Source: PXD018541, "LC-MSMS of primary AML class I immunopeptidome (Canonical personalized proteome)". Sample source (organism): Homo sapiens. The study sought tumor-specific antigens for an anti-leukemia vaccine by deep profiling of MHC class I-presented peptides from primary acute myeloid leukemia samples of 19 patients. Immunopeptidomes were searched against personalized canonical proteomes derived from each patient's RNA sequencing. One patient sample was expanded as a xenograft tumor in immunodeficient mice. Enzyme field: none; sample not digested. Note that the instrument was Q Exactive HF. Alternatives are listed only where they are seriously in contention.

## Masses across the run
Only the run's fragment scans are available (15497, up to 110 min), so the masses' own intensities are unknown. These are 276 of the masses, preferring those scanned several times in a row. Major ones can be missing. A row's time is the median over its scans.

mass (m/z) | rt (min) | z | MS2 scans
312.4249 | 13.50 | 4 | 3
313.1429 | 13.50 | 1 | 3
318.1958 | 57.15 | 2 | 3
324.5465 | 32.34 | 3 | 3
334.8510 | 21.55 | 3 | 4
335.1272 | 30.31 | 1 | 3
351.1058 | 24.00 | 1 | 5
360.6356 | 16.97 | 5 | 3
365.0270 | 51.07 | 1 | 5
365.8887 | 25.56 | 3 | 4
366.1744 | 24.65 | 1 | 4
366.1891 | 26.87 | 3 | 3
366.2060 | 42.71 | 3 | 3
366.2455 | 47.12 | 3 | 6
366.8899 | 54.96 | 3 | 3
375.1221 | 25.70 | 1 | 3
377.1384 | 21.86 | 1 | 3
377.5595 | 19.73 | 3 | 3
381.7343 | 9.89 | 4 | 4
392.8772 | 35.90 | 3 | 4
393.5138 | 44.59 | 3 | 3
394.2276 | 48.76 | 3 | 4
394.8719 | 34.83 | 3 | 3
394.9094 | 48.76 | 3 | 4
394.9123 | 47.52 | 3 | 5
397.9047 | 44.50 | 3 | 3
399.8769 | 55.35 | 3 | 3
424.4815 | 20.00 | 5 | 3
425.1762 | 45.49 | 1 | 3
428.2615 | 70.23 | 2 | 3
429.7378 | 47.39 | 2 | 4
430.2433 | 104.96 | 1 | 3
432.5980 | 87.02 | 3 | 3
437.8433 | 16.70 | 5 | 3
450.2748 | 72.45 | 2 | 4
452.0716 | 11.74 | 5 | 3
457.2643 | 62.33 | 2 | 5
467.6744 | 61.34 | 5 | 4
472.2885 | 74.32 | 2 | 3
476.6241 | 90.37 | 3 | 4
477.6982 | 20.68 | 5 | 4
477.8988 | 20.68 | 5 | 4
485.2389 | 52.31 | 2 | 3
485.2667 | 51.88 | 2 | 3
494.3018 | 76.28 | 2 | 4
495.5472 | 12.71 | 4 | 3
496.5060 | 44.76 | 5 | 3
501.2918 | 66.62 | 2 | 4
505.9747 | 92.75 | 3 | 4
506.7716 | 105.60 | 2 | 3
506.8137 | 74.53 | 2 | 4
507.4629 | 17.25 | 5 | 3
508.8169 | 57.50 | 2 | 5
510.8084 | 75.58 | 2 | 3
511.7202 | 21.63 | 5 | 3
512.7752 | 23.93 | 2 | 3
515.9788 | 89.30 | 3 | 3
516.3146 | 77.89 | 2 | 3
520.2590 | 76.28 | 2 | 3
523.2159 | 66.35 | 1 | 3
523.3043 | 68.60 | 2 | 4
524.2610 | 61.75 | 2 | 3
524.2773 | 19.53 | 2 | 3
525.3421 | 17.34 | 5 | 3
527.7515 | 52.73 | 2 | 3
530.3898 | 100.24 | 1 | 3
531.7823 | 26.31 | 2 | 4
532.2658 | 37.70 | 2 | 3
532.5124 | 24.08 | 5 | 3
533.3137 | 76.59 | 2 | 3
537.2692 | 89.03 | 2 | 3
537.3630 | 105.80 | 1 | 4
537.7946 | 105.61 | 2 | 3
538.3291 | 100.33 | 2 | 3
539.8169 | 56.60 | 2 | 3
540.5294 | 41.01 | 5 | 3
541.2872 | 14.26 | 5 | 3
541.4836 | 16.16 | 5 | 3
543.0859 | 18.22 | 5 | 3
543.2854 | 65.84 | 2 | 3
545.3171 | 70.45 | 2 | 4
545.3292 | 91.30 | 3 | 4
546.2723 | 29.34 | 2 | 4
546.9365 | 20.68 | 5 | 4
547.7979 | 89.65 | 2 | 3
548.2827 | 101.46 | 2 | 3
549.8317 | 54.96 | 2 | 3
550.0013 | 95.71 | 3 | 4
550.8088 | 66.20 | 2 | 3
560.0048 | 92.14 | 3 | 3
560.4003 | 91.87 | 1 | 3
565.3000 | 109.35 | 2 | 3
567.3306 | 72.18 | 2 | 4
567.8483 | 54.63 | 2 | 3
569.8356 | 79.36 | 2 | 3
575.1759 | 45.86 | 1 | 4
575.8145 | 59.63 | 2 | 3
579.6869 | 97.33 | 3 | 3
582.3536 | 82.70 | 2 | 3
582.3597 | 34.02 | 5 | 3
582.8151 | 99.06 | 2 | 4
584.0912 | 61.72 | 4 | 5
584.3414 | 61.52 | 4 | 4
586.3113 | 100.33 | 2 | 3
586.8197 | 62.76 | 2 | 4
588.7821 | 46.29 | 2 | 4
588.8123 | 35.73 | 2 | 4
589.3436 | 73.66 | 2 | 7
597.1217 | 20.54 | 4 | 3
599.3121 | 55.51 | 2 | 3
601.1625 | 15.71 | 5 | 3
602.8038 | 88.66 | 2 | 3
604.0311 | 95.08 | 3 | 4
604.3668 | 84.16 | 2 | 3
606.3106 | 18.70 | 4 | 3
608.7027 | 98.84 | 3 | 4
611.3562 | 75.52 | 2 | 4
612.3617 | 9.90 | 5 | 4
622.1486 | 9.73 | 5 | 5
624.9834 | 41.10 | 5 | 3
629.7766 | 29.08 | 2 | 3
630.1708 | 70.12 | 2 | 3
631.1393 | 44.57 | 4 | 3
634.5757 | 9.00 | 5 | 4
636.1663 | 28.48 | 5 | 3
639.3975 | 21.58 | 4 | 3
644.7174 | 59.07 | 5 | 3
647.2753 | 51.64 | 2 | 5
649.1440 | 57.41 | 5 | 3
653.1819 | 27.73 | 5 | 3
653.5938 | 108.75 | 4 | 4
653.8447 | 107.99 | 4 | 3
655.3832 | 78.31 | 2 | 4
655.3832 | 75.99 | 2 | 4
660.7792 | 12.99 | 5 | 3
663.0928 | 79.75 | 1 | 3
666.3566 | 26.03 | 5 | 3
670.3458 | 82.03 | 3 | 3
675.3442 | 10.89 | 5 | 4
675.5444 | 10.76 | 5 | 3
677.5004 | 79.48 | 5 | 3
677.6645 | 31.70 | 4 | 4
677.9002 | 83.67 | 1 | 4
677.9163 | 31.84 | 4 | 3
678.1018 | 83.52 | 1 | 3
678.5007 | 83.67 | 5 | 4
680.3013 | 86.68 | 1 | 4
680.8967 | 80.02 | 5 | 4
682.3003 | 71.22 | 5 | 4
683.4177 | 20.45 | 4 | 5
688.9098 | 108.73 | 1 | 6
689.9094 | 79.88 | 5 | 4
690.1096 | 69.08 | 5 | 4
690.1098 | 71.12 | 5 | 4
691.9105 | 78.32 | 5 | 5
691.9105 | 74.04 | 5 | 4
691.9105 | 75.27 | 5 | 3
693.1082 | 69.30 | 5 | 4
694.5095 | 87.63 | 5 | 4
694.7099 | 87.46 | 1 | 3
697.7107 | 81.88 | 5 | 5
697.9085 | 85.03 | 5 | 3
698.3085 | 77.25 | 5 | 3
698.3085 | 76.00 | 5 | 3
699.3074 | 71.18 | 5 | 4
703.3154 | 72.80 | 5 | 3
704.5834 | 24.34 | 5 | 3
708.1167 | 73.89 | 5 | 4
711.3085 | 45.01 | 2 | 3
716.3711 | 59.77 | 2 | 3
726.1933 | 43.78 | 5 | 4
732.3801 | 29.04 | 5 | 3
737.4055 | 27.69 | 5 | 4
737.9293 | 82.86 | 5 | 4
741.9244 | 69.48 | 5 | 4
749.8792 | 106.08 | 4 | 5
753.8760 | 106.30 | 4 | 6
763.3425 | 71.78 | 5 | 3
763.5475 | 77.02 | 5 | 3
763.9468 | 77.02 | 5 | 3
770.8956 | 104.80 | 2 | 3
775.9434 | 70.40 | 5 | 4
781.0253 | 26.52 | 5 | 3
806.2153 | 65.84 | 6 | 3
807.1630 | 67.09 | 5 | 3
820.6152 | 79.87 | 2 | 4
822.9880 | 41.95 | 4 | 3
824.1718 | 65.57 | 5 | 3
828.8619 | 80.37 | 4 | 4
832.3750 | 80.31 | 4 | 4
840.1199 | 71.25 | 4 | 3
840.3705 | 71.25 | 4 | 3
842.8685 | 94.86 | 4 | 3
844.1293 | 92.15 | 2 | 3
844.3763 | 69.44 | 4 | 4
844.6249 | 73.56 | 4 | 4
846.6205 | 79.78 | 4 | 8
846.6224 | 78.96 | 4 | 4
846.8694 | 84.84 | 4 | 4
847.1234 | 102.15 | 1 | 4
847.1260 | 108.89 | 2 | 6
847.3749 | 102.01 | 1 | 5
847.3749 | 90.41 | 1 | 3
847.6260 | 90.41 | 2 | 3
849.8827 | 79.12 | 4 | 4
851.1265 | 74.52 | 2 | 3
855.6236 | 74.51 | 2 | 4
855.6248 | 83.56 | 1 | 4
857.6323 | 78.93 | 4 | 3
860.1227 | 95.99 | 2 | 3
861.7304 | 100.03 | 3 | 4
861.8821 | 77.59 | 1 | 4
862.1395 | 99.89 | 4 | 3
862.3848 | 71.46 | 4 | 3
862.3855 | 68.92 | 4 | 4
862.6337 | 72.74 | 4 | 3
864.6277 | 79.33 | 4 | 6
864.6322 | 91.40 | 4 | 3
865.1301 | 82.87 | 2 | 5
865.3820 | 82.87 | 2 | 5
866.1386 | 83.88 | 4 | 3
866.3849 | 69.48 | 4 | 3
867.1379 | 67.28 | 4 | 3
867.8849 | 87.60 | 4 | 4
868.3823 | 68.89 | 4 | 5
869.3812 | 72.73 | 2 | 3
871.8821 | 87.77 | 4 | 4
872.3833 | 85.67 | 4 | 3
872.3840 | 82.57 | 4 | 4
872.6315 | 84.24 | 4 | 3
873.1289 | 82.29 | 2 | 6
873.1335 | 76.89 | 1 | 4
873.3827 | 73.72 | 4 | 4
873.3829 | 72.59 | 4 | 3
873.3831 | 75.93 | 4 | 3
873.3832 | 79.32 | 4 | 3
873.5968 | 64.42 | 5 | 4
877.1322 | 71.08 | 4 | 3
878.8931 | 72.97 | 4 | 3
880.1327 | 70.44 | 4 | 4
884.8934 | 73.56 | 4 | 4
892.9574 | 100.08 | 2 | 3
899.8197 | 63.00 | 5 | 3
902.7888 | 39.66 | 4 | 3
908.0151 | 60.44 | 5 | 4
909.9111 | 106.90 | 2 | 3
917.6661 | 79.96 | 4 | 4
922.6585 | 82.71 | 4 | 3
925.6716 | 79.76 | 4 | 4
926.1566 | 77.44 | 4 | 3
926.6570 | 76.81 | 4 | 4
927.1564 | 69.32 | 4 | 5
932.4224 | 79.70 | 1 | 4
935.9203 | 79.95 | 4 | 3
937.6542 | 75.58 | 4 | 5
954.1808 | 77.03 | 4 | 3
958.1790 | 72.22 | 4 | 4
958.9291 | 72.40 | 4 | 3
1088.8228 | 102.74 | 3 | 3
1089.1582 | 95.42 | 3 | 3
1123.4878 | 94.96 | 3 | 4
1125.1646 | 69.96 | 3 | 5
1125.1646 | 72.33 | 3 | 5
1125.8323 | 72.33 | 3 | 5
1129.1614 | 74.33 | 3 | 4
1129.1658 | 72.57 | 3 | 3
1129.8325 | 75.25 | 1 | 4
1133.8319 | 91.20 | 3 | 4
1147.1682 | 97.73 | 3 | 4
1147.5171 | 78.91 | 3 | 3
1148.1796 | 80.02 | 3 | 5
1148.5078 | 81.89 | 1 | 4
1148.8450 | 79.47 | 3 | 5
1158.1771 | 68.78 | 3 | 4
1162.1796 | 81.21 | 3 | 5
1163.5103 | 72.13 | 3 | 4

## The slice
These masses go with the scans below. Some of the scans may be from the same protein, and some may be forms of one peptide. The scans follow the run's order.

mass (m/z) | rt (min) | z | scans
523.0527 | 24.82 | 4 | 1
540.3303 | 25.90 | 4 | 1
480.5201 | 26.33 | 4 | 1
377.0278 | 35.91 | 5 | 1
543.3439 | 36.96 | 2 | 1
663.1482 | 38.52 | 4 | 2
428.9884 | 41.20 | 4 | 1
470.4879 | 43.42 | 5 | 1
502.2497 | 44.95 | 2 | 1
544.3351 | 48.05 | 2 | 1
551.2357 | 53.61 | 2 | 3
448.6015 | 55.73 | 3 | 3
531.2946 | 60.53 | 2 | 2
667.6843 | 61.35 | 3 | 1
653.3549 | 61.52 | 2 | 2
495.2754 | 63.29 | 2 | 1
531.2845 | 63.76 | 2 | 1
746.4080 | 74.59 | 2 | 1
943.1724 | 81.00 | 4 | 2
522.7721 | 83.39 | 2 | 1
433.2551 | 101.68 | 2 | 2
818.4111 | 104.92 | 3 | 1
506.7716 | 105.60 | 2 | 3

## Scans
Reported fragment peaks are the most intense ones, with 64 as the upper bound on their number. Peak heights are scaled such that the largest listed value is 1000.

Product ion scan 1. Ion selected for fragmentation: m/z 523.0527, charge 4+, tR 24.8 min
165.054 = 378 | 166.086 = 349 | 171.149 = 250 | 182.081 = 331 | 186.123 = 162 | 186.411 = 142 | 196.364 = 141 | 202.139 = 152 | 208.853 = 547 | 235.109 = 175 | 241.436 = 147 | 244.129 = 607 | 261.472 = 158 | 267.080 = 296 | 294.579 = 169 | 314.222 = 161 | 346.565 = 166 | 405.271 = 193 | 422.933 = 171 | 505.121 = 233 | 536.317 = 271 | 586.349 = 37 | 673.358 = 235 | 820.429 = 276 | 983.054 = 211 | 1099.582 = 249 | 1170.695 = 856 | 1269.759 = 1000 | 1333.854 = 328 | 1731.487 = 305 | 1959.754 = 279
Potential peptides:
#1 KGKGASGSFVVVQKSRKTPQ (0.90)
Explained peaks:
mz,ion
186.123,b2
244.129,y2
314.222,b3
536.317,y9++
673.358,b8
820.429,b9
1170.695,y10
1269.759,y11

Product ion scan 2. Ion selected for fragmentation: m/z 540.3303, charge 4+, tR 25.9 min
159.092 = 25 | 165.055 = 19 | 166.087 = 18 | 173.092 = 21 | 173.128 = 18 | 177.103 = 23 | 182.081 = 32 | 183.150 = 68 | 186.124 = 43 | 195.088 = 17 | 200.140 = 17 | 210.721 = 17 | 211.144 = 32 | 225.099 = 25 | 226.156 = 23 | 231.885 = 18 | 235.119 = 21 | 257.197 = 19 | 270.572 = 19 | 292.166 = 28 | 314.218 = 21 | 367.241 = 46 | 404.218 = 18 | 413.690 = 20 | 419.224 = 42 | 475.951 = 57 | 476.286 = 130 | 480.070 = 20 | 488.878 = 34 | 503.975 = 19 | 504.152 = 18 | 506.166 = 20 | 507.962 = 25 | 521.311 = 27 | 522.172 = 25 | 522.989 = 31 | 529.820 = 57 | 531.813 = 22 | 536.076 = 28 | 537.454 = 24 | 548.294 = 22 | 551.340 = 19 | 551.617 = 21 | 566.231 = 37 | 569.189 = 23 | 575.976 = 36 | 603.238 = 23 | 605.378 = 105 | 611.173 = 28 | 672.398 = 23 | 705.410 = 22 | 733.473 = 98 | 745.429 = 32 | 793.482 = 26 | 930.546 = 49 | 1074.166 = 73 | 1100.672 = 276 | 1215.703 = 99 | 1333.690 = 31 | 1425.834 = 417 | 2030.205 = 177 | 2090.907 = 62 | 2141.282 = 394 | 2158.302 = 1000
Potential peptides:
#1 KGKKYKPLDLRPKKTRAM (0.90)
Explained peaks:
mz,ion
186.124,b2
314.218,b3
367.241,b6++
475.951,y12+++
521.311,b9-NH3++
529.820,b9++
536.076,p-NH3++++
605.378,b5
733.473,b6
1100.672,y9
1215.703,y10
1425.834,y12
2030.205,y17
2158.302,p

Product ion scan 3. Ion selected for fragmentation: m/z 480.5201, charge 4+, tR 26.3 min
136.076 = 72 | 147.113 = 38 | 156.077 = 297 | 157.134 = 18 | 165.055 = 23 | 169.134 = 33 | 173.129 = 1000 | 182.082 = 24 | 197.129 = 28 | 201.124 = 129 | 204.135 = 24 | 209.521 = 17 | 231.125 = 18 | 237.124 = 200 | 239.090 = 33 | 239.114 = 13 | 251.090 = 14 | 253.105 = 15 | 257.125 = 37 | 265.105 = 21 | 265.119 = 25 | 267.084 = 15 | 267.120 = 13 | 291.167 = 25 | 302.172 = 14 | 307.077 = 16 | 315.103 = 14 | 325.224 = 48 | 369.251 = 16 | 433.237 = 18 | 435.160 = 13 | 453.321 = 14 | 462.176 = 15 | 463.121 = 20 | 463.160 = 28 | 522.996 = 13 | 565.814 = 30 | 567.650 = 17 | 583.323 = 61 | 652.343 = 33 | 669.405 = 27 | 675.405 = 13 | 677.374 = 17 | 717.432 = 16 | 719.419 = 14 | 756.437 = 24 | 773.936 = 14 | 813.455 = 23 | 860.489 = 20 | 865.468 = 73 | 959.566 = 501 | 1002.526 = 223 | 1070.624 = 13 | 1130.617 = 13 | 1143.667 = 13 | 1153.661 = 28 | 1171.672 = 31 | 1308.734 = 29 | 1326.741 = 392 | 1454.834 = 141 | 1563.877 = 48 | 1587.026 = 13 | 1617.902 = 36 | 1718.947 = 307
Potential peptides:
#1 SITYKPVKHGRPGIGATH (0.99)
Explained peaks:
mz,ion
136.076,immonium Y
156.077,y1
169.134,PV-CO internal
173.129,a2
197.129,PV internal
201.124,b2
237.124,TY-CO internal
239.114,y2-H2O
257.125,y2
265.119,TY internal
302.172,b3
325.224,KPV internal
433.237,y9++
453.321,KPVK internal
565.814,y11++
652.343,y7
675.405,PVKHGR internal
865.468,y9
1002.526,y10
1130.617,y11
1308.734,y13-H2O
1326.741,y13
1454.834,y14
1617.902,y15
1718.947,y16

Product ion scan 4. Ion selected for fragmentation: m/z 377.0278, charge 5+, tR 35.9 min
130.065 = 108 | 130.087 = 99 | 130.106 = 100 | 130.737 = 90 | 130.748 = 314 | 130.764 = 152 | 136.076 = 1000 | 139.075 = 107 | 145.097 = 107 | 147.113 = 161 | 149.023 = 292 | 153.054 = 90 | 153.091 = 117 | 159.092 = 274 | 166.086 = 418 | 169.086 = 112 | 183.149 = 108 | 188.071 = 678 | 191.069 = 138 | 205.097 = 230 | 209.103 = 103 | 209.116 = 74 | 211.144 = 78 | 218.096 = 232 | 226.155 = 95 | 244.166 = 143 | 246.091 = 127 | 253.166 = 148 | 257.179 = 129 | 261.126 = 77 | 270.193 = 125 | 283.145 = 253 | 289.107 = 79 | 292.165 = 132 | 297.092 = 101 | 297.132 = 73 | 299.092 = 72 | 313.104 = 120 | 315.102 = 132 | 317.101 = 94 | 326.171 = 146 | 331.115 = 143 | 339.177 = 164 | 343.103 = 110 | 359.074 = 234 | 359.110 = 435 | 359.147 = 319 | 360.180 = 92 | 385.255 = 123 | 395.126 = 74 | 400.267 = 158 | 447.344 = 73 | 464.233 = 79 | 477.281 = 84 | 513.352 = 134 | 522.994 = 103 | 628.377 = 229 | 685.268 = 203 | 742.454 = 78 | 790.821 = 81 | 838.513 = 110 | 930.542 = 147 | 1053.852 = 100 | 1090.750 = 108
Potential peptides:
#1 FYKGKKYKPLDLRPK (0.90)
Explained peaks:
mz,ion
130.087,y1-NH3
136.076,immonium Y
147.113,y1
226.155,y2-H2O
244.166,y2
257.179,y4++
283.145,a2
326.171,PLD internal
400.267,y3
477.281,YKGK internal
513.352,y4
628.377,y5
838.513,y7

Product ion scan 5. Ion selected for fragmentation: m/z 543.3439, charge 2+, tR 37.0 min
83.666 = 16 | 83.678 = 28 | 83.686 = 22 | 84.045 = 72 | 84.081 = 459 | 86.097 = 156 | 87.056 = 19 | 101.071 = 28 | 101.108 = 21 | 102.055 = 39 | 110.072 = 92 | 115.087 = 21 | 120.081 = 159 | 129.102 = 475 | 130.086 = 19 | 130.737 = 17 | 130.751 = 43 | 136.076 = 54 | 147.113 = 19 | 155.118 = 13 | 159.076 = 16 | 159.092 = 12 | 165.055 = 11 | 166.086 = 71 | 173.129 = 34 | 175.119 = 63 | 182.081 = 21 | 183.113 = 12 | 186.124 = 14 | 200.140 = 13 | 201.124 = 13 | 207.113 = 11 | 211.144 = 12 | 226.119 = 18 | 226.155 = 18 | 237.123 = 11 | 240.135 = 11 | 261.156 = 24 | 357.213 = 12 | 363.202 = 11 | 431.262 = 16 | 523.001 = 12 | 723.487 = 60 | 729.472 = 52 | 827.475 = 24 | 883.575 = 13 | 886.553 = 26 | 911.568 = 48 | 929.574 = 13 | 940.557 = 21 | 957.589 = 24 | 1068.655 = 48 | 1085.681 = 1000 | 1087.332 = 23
Potential peptides:
#1 KLDSVRVLR (0.90)
Explained peaks:
mz,ion
84.081,immonium K-NH3
86.097,immonium L/I
101.108,a1
175.119,y1
357.213,b3
729.472,y6
827.475,y7-NH3
883.575,a8
911.568,b8
940.557,y8-NH3
957.589,y8
1085.681,p

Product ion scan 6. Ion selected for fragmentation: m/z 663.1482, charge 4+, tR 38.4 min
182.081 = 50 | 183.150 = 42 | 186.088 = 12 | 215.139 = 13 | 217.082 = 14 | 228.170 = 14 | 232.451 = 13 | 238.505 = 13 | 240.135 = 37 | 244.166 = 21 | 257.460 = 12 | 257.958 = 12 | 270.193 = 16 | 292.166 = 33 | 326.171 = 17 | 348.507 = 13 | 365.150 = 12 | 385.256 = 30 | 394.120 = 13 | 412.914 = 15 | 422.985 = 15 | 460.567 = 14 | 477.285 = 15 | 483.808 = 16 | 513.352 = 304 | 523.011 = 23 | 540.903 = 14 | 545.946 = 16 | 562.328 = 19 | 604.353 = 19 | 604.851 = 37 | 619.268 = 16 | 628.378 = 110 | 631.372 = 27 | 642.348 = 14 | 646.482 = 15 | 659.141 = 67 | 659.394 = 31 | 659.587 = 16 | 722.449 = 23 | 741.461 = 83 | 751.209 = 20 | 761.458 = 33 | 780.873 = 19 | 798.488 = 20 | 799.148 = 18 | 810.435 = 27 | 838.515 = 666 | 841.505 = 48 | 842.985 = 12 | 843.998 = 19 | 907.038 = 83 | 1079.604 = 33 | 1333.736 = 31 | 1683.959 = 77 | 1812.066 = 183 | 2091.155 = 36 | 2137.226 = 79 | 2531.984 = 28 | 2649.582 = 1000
Against scan 4, this peptide measures about 768.46 Da heavier. The peaks in common include scan 4's y2, y4, y5 and y7.
Potential peptides:
#1 KENLRKFYKGKKYKPLDLRPK (0.90)
Explained peaks:
mz,ion
240.135,b2-H2O
244.166,y2
270.193,LR internal
292.166,YK internal
326.171,PLD internal
477.285,YKGK internal
483.808,y8++
513.352,y4
604.353,b9++
628.378,y5
722.449,y17+++
741.461,y6
838.515,y7
1079.604,b8
1683.959,b13
1812.066,b14
2137.226,b17
2649.582,p

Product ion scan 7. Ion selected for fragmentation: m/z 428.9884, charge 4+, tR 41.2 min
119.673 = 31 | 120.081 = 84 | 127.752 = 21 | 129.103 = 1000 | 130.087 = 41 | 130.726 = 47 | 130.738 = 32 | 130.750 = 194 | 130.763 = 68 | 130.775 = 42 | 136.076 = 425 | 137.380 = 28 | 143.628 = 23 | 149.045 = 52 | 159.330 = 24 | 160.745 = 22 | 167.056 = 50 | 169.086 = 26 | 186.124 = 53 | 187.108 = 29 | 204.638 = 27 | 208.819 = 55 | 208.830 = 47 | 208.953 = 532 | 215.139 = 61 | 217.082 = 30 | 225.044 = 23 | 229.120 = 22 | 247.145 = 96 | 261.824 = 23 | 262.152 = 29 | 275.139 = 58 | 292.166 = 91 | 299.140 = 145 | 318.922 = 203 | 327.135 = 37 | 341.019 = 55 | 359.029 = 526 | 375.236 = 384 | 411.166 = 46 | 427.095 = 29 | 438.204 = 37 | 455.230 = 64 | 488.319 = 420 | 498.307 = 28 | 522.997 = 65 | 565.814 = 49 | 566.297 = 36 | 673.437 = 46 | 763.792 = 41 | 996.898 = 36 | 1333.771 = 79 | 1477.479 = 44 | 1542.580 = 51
Potential peptides:
#1 KYYKVDENGKISRL (0.90)
Explained peaks:
mz,ion
136.076,immonium Y
275.139,b2-NH3
292.166,b2
375.236,y3
438.204,b3-NH3
455.230,b3
488.319,y4
565.814,y10++
566.297,b4-NH3
673.437,y6

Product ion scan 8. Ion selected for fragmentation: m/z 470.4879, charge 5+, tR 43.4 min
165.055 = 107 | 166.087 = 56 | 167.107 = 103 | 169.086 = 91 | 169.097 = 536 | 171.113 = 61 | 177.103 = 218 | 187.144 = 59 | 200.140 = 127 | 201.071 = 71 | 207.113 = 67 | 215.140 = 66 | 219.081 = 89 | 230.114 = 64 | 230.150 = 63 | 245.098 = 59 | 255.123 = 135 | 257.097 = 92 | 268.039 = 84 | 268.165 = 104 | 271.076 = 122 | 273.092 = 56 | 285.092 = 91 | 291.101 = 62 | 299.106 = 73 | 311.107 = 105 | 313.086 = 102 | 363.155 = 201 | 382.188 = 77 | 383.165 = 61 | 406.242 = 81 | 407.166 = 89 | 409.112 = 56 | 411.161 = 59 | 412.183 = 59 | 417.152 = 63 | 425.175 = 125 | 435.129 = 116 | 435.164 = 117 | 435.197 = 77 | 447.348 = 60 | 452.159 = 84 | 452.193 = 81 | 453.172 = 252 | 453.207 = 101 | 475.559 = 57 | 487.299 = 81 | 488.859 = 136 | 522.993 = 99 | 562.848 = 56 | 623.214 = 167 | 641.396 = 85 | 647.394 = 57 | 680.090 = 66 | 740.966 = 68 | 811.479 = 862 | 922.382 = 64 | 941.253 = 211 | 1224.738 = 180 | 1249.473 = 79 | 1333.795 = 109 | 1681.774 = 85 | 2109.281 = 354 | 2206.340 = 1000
Potential peptides:
#1 AAPAVQTKTKKTLAKPNIRNVV (0.90)
Explained peaks:
mz,ion
268.165,PAV internal
406.242,y7++
487.299,y4
562.848,b11++
680.090,y18+++
740.966,y13++
811.479,y7
1224.738,y11
2109.281,y19
2206.340,y20

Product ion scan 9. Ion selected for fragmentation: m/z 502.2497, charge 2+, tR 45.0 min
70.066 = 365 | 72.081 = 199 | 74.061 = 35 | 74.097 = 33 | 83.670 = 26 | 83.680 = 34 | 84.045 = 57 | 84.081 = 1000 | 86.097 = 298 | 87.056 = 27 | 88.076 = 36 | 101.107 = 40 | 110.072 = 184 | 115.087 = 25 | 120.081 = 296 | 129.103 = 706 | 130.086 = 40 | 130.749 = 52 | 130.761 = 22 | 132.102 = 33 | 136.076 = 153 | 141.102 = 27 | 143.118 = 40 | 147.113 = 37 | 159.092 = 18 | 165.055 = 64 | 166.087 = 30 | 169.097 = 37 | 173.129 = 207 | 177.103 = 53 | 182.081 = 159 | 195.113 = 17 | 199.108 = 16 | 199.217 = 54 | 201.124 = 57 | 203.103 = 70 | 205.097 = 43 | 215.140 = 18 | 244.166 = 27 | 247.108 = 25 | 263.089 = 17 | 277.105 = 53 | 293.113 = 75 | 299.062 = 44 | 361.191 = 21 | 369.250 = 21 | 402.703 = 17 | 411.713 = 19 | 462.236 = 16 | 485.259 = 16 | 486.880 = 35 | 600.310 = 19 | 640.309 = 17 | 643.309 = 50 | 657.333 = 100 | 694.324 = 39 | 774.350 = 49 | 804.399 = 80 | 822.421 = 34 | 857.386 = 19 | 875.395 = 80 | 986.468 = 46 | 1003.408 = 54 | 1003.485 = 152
Potential peptides:
#1 KTMKGFEY (0.98)
Explained peaks:
mz,ion
74.061,immonium T
84.045,immonium E-H2O
84.081,immonium K-NH3
101.107,a1
120.081,immonium F
136.076,immonium Y
182.081,y1
293.113,y2-H2O
361.191,b3
411.713,b7++
643.309,y5
774.350,y6
822.421,b7
857.386,y7-H2O
875.395,y7

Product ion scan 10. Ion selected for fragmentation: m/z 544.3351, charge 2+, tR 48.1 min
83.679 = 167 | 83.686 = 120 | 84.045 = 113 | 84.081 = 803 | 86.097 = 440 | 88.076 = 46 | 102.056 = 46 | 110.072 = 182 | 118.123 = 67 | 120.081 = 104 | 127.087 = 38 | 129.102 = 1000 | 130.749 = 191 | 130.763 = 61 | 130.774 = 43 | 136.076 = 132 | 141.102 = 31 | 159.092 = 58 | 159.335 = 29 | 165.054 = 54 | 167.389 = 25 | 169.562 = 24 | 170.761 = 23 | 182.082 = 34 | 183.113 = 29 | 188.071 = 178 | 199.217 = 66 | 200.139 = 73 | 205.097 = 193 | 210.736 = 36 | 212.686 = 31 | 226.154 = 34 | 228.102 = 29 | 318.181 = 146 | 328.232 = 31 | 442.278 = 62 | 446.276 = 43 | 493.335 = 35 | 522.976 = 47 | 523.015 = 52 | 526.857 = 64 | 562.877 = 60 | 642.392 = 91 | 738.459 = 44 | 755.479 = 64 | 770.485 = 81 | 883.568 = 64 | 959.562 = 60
Potential peptides:
#1 KAKTNVKLW (0.99)
Explained peaks:
mz,ion
84.081,immonium K-NH3
86.097,immonium L/I
159.092,immonium W
183.113,b2-NH3
200.139,b2
205.097,y1
318.181,y2
328.232,b3
446.276,y3
642.392,b6
770.485,b7
883.568,b8
959.562,y8

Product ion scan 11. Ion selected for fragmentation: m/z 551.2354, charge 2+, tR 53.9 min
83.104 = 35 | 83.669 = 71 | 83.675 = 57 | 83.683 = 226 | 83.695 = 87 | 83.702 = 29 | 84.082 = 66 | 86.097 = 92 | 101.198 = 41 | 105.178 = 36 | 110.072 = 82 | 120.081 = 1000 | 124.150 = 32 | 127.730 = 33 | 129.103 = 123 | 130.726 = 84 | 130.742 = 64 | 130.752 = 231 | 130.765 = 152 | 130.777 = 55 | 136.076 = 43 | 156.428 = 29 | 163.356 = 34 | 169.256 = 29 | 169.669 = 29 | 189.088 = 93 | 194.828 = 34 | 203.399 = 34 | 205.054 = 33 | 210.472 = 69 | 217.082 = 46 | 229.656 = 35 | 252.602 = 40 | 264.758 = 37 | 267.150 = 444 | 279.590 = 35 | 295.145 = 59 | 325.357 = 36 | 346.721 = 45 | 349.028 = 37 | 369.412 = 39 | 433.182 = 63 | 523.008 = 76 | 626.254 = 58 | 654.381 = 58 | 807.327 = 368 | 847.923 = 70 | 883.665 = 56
Potential peptides: unassigned

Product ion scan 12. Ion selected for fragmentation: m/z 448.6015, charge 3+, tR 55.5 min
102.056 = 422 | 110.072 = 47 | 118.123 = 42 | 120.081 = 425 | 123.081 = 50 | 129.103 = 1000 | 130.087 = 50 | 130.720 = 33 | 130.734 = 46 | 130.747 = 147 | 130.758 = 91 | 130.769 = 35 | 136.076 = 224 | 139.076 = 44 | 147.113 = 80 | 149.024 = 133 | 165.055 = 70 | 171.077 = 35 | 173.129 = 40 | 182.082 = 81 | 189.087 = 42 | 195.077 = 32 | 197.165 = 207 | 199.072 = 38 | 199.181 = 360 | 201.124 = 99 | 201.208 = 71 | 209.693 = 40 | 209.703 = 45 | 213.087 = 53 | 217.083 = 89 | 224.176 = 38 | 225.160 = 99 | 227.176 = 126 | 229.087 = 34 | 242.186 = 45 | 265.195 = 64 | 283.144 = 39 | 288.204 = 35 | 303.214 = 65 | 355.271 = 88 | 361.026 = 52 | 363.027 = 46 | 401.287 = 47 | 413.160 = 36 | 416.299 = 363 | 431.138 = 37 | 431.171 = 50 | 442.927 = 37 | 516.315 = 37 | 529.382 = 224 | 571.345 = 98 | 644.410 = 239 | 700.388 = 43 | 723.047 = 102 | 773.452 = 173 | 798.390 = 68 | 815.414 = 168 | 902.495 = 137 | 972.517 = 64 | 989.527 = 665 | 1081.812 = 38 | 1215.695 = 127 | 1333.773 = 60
Potential peptides:
#1 KLISEEDLLRK (0.99)
Explained peaks:
mz,ion
102.056,immonium E
129.103,y1-H2O
130.087,y1-NH3
147.113,y1
224.176,b2-H2O
225.160,b2-NH3
242.186,b2
265.195,y4++
303.214,y2
355.271,b3
416.299,y3
442.927,p-NH3+++
529.382,y4
571.345,b5
644.410,y5
700.388,b6
773.452,y6
798.390,b7-NH3
815.414,b7
902.495,y7
989.527,y8
1215.695,y10

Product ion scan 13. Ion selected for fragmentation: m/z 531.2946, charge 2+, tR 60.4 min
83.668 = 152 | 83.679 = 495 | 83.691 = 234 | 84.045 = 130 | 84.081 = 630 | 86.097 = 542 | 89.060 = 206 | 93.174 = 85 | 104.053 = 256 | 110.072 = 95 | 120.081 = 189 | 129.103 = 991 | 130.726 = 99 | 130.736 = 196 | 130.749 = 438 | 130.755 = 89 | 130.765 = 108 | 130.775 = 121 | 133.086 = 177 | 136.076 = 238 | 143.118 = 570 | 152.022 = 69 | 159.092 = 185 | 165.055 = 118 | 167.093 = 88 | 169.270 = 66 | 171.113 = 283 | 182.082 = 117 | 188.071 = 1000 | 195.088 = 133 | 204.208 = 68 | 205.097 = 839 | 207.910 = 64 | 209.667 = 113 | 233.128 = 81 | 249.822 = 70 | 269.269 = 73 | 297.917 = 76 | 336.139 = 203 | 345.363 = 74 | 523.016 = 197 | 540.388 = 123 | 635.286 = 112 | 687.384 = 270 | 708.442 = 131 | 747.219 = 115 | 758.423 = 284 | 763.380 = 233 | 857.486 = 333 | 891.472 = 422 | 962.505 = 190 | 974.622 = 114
Potential peptides:
#1 VAKKLGEMW (0.99)
Explained peaks:
mz,ion
84.045,immonium E-H2O
84.081,immonium K-NH3
86.097,immonium L/I
104.053,immonium M
143.118,a2
159.092,immonium W
171.113,b2
205.097,y1
336.139,y2
540.388,b5
635.286,y5
708.442,b7-H2O
763.380,y6
857.486,b8
891.472,y7
962.505,y8

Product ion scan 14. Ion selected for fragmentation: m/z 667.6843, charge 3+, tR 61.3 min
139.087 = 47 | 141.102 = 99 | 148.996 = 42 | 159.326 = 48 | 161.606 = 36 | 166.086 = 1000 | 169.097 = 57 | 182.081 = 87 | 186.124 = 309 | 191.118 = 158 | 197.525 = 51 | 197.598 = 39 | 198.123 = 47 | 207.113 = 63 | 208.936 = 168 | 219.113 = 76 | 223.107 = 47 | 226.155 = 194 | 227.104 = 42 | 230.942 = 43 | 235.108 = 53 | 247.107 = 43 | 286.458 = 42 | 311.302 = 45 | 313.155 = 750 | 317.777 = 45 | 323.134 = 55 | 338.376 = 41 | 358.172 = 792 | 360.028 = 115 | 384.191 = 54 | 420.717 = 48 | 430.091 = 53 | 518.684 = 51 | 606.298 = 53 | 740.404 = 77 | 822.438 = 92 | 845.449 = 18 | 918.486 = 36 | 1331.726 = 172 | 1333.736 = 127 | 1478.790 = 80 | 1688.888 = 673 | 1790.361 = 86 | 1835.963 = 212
Potential peptides:
#1 GKGDPKKPRGKMSSYAFF (0.90)
Explained peaks:
mz,ion
166.086,y1
169.097,b2-NH3
186.124,b2
207.113,YA-CO internal
219.113,b5-H2O++
226.155,PK internal
235.108,YA internal
313.155,y2
358.172,b4
384.191,y3
822.438,y14++
918.486,b17++
1688.888,b16
1835.963,b17

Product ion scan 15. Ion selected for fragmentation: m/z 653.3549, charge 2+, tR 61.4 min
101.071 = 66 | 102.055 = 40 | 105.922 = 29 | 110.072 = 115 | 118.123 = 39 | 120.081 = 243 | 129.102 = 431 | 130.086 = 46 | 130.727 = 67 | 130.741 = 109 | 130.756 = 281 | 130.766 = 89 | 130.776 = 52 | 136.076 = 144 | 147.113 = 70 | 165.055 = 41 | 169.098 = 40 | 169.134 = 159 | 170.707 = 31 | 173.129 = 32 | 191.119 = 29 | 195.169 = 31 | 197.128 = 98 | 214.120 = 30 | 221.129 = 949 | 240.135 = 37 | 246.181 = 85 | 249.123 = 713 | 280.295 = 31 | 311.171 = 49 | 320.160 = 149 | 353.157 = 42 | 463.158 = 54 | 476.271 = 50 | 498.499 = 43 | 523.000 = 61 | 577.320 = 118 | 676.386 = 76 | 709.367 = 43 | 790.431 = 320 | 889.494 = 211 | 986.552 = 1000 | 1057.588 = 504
Potential peptides:
#1 TFAPVNVTTEVK (0.99)
Explained peaks:
mz,ion
102.055,immonium E
120.081,immonium F
129.102,y1-H2O
130.086,y1-NH3
147.113,y1
169.098,AP internal
169.134,PV-CO internal
197.128,PV internal
214.120,VN internal
221.129,a2
246.181,y2
249.123,b2
311.171,PVN internal
320.160,b3
476.271,y4
577.320,y5
676.386,y6
790.431,y7
889.494,y8
986.552,y9
1057.588,y10

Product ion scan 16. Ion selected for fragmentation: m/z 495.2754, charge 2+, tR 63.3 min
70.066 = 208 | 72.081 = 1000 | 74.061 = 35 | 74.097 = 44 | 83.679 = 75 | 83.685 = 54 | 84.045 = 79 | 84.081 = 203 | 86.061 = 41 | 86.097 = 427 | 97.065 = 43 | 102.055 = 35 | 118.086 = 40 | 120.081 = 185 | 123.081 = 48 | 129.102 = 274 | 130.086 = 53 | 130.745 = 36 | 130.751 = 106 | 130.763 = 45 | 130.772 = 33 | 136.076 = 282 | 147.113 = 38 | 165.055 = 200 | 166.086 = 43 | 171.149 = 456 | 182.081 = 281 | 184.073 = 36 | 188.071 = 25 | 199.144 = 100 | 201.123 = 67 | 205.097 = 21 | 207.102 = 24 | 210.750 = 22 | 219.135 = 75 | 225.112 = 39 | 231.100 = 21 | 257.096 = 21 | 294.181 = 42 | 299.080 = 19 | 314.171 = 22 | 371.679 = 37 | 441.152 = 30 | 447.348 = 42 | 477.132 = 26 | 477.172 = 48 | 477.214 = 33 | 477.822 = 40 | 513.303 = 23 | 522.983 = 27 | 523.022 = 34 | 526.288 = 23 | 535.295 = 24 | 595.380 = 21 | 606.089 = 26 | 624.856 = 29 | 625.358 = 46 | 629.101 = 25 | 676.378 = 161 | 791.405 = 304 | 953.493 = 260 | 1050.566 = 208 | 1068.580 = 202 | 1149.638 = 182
Potential peptides:
#1 VVDGVRTPF (0.75)
Explained peaks:
mz,ion
70.066,immonium P
72.081,immonium V
74.061,immonium T
120.081,immonium F
166.086,y1
171.149,a2
199.144,b2
314.171,b3
676.378,y6
791.405,y7

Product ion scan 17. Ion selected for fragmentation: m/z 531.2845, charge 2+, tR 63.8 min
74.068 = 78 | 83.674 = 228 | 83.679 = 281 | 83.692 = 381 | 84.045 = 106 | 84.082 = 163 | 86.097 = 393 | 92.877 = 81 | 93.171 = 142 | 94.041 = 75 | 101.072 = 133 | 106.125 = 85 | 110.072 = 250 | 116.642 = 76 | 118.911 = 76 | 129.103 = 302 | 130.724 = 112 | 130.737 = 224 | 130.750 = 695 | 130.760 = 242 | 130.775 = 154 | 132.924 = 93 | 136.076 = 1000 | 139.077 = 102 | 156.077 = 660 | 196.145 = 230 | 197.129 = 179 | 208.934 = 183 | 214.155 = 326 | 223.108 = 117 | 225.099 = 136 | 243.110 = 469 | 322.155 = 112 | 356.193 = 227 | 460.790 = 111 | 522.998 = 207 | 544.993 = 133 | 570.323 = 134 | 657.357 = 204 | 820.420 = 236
Potential peptides:
#1 QLYSTILSH (0.99)
Explained peaks:
mz,ion
84.045,immonium Q-NH3
86.097,immonium L/I
101.072,a1
110.072,immonium H
136.076,immonium Y
156.077,y1
214.155,a2
225.099,y2-H2O
243.110,y2
356.193,y3
570.323,y5
657.357,y6
820.420,y7

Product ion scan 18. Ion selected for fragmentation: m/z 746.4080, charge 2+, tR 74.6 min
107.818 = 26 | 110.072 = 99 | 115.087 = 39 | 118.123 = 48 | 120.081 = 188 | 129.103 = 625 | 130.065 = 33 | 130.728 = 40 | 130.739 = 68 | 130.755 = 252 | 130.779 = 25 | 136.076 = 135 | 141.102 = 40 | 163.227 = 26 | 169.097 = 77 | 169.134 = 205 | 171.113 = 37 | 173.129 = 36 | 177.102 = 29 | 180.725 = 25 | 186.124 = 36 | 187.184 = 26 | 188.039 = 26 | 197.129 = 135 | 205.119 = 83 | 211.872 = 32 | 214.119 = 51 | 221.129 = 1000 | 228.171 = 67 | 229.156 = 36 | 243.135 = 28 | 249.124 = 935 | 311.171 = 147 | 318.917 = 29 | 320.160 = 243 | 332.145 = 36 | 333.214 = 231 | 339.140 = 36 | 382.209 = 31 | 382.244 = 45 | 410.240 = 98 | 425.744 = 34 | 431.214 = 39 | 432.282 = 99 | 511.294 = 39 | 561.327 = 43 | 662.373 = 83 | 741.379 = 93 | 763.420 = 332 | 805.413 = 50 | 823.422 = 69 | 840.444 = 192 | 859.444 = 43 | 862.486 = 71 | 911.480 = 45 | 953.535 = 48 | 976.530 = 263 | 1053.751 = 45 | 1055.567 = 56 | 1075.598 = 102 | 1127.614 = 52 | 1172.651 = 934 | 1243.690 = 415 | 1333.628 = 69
Relative to scan 15, the neutral mass is about 186.11 Da heavier. The peaks in common include scan 15's b2 and b3. Shifted by that mass: that scan's y1 to 333.214 (y3 here), y2 to 432.282 (y4 here), y4 to 662.373 (y6 here), y5 to 763.420 (y7 here), y6 to 862.486 (y8 here).
Potential peptides:
#1 TFAPVNVTTEVKSV (0.99)
Explained peaks:
mz,ion
120.081,immonium F
141.102,AP-CO internal
169.097,AP internal
169.134,PV-CO internal
186.124,VN-CO internal
197.129,PV internal
205.119,y2
214.119,VN internal
221.129,a2
228.171,VK internal
249.124,b2
311.171,PVN internal
320.160,b3
332.145,TTE internal
333.214,y3
382.209,y7++
410.240,PVNV internal
431.214,VTTE internal
432.282,y4
561.327,y5
662.373,y6
763.420,y7
862.486,y8
976.530,y9
1075.598,y10
1172.651,y11
1243.690,y12

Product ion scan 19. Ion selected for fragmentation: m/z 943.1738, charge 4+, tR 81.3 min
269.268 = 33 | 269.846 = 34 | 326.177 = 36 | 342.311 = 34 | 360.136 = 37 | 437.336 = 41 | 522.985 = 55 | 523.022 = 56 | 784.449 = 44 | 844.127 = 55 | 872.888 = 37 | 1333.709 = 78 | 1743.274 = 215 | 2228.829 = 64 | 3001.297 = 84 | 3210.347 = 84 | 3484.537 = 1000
Potential peptides: no peptide assigned

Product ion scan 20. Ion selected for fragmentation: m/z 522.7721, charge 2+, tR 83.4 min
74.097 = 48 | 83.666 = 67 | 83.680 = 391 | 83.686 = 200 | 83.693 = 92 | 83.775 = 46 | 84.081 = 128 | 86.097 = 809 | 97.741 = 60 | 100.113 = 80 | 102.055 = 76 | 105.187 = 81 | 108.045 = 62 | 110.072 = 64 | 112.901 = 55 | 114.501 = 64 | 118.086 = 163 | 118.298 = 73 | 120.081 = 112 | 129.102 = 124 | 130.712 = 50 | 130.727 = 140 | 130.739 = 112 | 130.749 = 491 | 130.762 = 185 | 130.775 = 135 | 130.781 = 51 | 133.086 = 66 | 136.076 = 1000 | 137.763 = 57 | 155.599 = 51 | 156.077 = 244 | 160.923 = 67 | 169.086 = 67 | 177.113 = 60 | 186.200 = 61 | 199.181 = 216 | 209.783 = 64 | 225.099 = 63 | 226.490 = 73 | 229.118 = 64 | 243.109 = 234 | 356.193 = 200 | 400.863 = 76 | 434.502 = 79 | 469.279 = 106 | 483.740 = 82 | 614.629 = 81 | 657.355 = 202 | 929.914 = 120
Relative to scan 17, this peptide measures about 17.02 Da lighter. The peaks in common include that scan's y1, y2, y3 and y6.
Potential peptides:
#1 (-17.03)-QLYSTILSH (0.99)
Explained peaks:
mz,ion
86.097,immonium L/I
110.072,immonium H
136.076,immonium Y
156.077,y1
225.099,y2-H2O
243.109,y2
356.193,y3
469.279,y4
657.355,y6

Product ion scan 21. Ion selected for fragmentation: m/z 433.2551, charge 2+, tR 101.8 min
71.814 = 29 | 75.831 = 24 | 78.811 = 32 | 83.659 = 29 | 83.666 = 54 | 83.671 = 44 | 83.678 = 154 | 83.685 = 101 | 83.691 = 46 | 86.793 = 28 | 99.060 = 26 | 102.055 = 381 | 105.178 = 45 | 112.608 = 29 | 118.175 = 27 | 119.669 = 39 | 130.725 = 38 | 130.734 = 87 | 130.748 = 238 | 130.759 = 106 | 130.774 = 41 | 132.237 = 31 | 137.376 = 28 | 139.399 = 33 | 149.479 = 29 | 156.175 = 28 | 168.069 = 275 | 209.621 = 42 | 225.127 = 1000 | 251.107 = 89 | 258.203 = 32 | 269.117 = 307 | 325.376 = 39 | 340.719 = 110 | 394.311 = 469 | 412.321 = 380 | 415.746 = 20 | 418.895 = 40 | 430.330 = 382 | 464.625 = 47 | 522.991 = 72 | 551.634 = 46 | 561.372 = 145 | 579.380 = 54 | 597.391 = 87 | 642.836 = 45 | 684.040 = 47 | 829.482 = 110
Potential peptides:
#1 TVGILLSY (0.45)
Explained peaks:
mz,ion
251.107,y2-H2O
269.117,y2
579.380,b6-H2O
597.391,b6

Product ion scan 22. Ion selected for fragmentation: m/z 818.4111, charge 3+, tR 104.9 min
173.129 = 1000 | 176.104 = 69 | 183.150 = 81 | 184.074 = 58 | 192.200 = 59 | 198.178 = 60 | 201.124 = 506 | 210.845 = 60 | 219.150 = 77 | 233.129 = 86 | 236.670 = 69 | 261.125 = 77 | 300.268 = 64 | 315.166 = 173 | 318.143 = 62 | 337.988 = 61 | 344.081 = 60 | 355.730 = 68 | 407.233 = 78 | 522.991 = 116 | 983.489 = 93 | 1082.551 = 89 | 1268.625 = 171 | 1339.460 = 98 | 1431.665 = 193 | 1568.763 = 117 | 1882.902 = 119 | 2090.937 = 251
Potential peptides:
#1 SINPLGGFVHYGEVTNDFVM(+15.99)LK (0.90)
Explained peaks:
mz,ion
173.129,a2
201.124,b2
261.125,M(+15.99)L internal
315.166,b3
407.233,y3
983.489,y8
1082.551,y9
1268.625,y11
1568.763,y13

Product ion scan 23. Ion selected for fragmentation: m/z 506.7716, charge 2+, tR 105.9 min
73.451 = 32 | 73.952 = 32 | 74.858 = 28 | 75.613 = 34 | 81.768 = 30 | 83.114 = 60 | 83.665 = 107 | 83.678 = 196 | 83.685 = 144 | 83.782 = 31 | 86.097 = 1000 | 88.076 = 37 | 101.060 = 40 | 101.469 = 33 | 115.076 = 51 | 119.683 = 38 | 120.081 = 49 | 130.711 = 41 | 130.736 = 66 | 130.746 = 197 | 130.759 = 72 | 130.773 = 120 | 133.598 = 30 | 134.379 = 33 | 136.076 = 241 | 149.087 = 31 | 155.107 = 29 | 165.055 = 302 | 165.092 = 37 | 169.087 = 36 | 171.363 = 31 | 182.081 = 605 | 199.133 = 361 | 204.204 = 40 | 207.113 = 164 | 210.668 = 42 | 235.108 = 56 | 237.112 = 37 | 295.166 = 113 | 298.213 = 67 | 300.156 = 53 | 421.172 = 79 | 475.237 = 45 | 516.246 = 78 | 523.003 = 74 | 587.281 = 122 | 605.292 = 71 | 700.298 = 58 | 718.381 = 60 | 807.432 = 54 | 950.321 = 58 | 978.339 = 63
Potential peptides:
#1 SFGELALIY (0.98)
Explained peaks:
mz,ion
86.097,immonium L/I
120.081,immonium F
136.076,immonium Y
182.081,y1
207.113,a2
235.108,b2
295.166,y2
298.213,LAL internal
300.156,GEL internal
421.172,b4
516.246,b5-H2O
587.281,b6-H2O
605.292,b6
718.381,b7

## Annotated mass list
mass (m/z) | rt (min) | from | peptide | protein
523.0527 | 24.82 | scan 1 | KGKGASGSFVVVQKSRKTPQ | HP1BP3
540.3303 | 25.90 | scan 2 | KGKKYKPLDLRPKKTRAM | RPL35
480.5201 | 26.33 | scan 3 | SITYKPVKHGRPGIGATH | RPS15
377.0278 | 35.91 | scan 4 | FYKGKKYKPLDLRPK | RPL35
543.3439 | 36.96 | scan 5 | KLDSVRVLR | MYC
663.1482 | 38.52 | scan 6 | KENLRKFYKGKKYKPLDLRPK | RPL35
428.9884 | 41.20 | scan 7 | KYYKVDENGKISRL | RPS27A
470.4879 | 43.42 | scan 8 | AAPAVQTKTKKTLAKPNIRNVV | HADHB
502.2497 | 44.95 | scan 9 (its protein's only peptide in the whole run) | KTMKGFEY | PRELID1 (rests on one peptide)
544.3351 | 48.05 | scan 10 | KAKTNVKLW | PRKAR1A
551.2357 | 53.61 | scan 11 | unknown | -
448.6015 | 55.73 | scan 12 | KLISEEDLLRK | MYC
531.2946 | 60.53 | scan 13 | VAKKLGEMW | HMGB1 (or a close relative)
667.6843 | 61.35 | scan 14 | GKGDPKKPRGKMSSYAFF | HMGB1 (or a close relative)
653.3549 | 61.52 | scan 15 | TFAPVNVTTEVK | EEF1A1 (or a close relative)
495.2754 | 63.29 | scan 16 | VVDGVRTPF (uncertain) | HADHB, if the peptide is right
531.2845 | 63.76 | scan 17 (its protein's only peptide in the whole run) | QLYSTILSH | GPSM3 (rests on one peptide)
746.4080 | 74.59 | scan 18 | TFAPVNVTTEVKSV | EEF1A1 (or a close relative)
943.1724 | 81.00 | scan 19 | unknown | -
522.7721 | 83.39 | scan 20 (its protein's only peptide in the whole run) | (-17.03)-QLYSTILSH | GPSM3 (rests on one peptide)
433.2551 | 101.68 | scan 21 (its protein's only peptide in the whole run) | TVGILLSY (only a guess) | SLC2A10, if the peptide is right (rests on one peptide)
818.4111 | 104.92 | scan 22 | SINPLGGFVHYGEVTNDFVM(+15.99)LK | RPL3
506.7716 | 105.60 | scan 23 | SFGELALIY | PRKAR1A (or a close relative)

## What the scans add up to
- Scans 2, 4 and 6: 3 peptides of Large ribosomal subunit protein uL29 (RPL35, P42766). These scans cover residues 66-91 of its 123 residues.
- Scans 5 and 12: 2 peptides of Myc proto-oncogene protein (MYC, P01106). These scans cover residues 341-349 and 427-437 of its 454 residues.
- Scans 10 and 23: 2 peptides of cAMP-dependent protein kinase type I-alpha regulatory subunit (PRKAR1A, P10644). These scans cover residues 199-207 and 216-224 of its 381 residues. 1 of the peptides could also come from a close relative.
- Scans 13 and 14: 2 peptides of High mobility group protein B1 (HMGB1, P09429). These scans cover residues 2-19 and 125-133 of its 215 residues. Each could also come from a close relative.
- Scans 15 and 18: 2 peptides of Elongation factor 1-alpha 1 (EEF1A1, P68104). These scans cover residues 279-292 of its 462 residues. Each could also come from a close relative.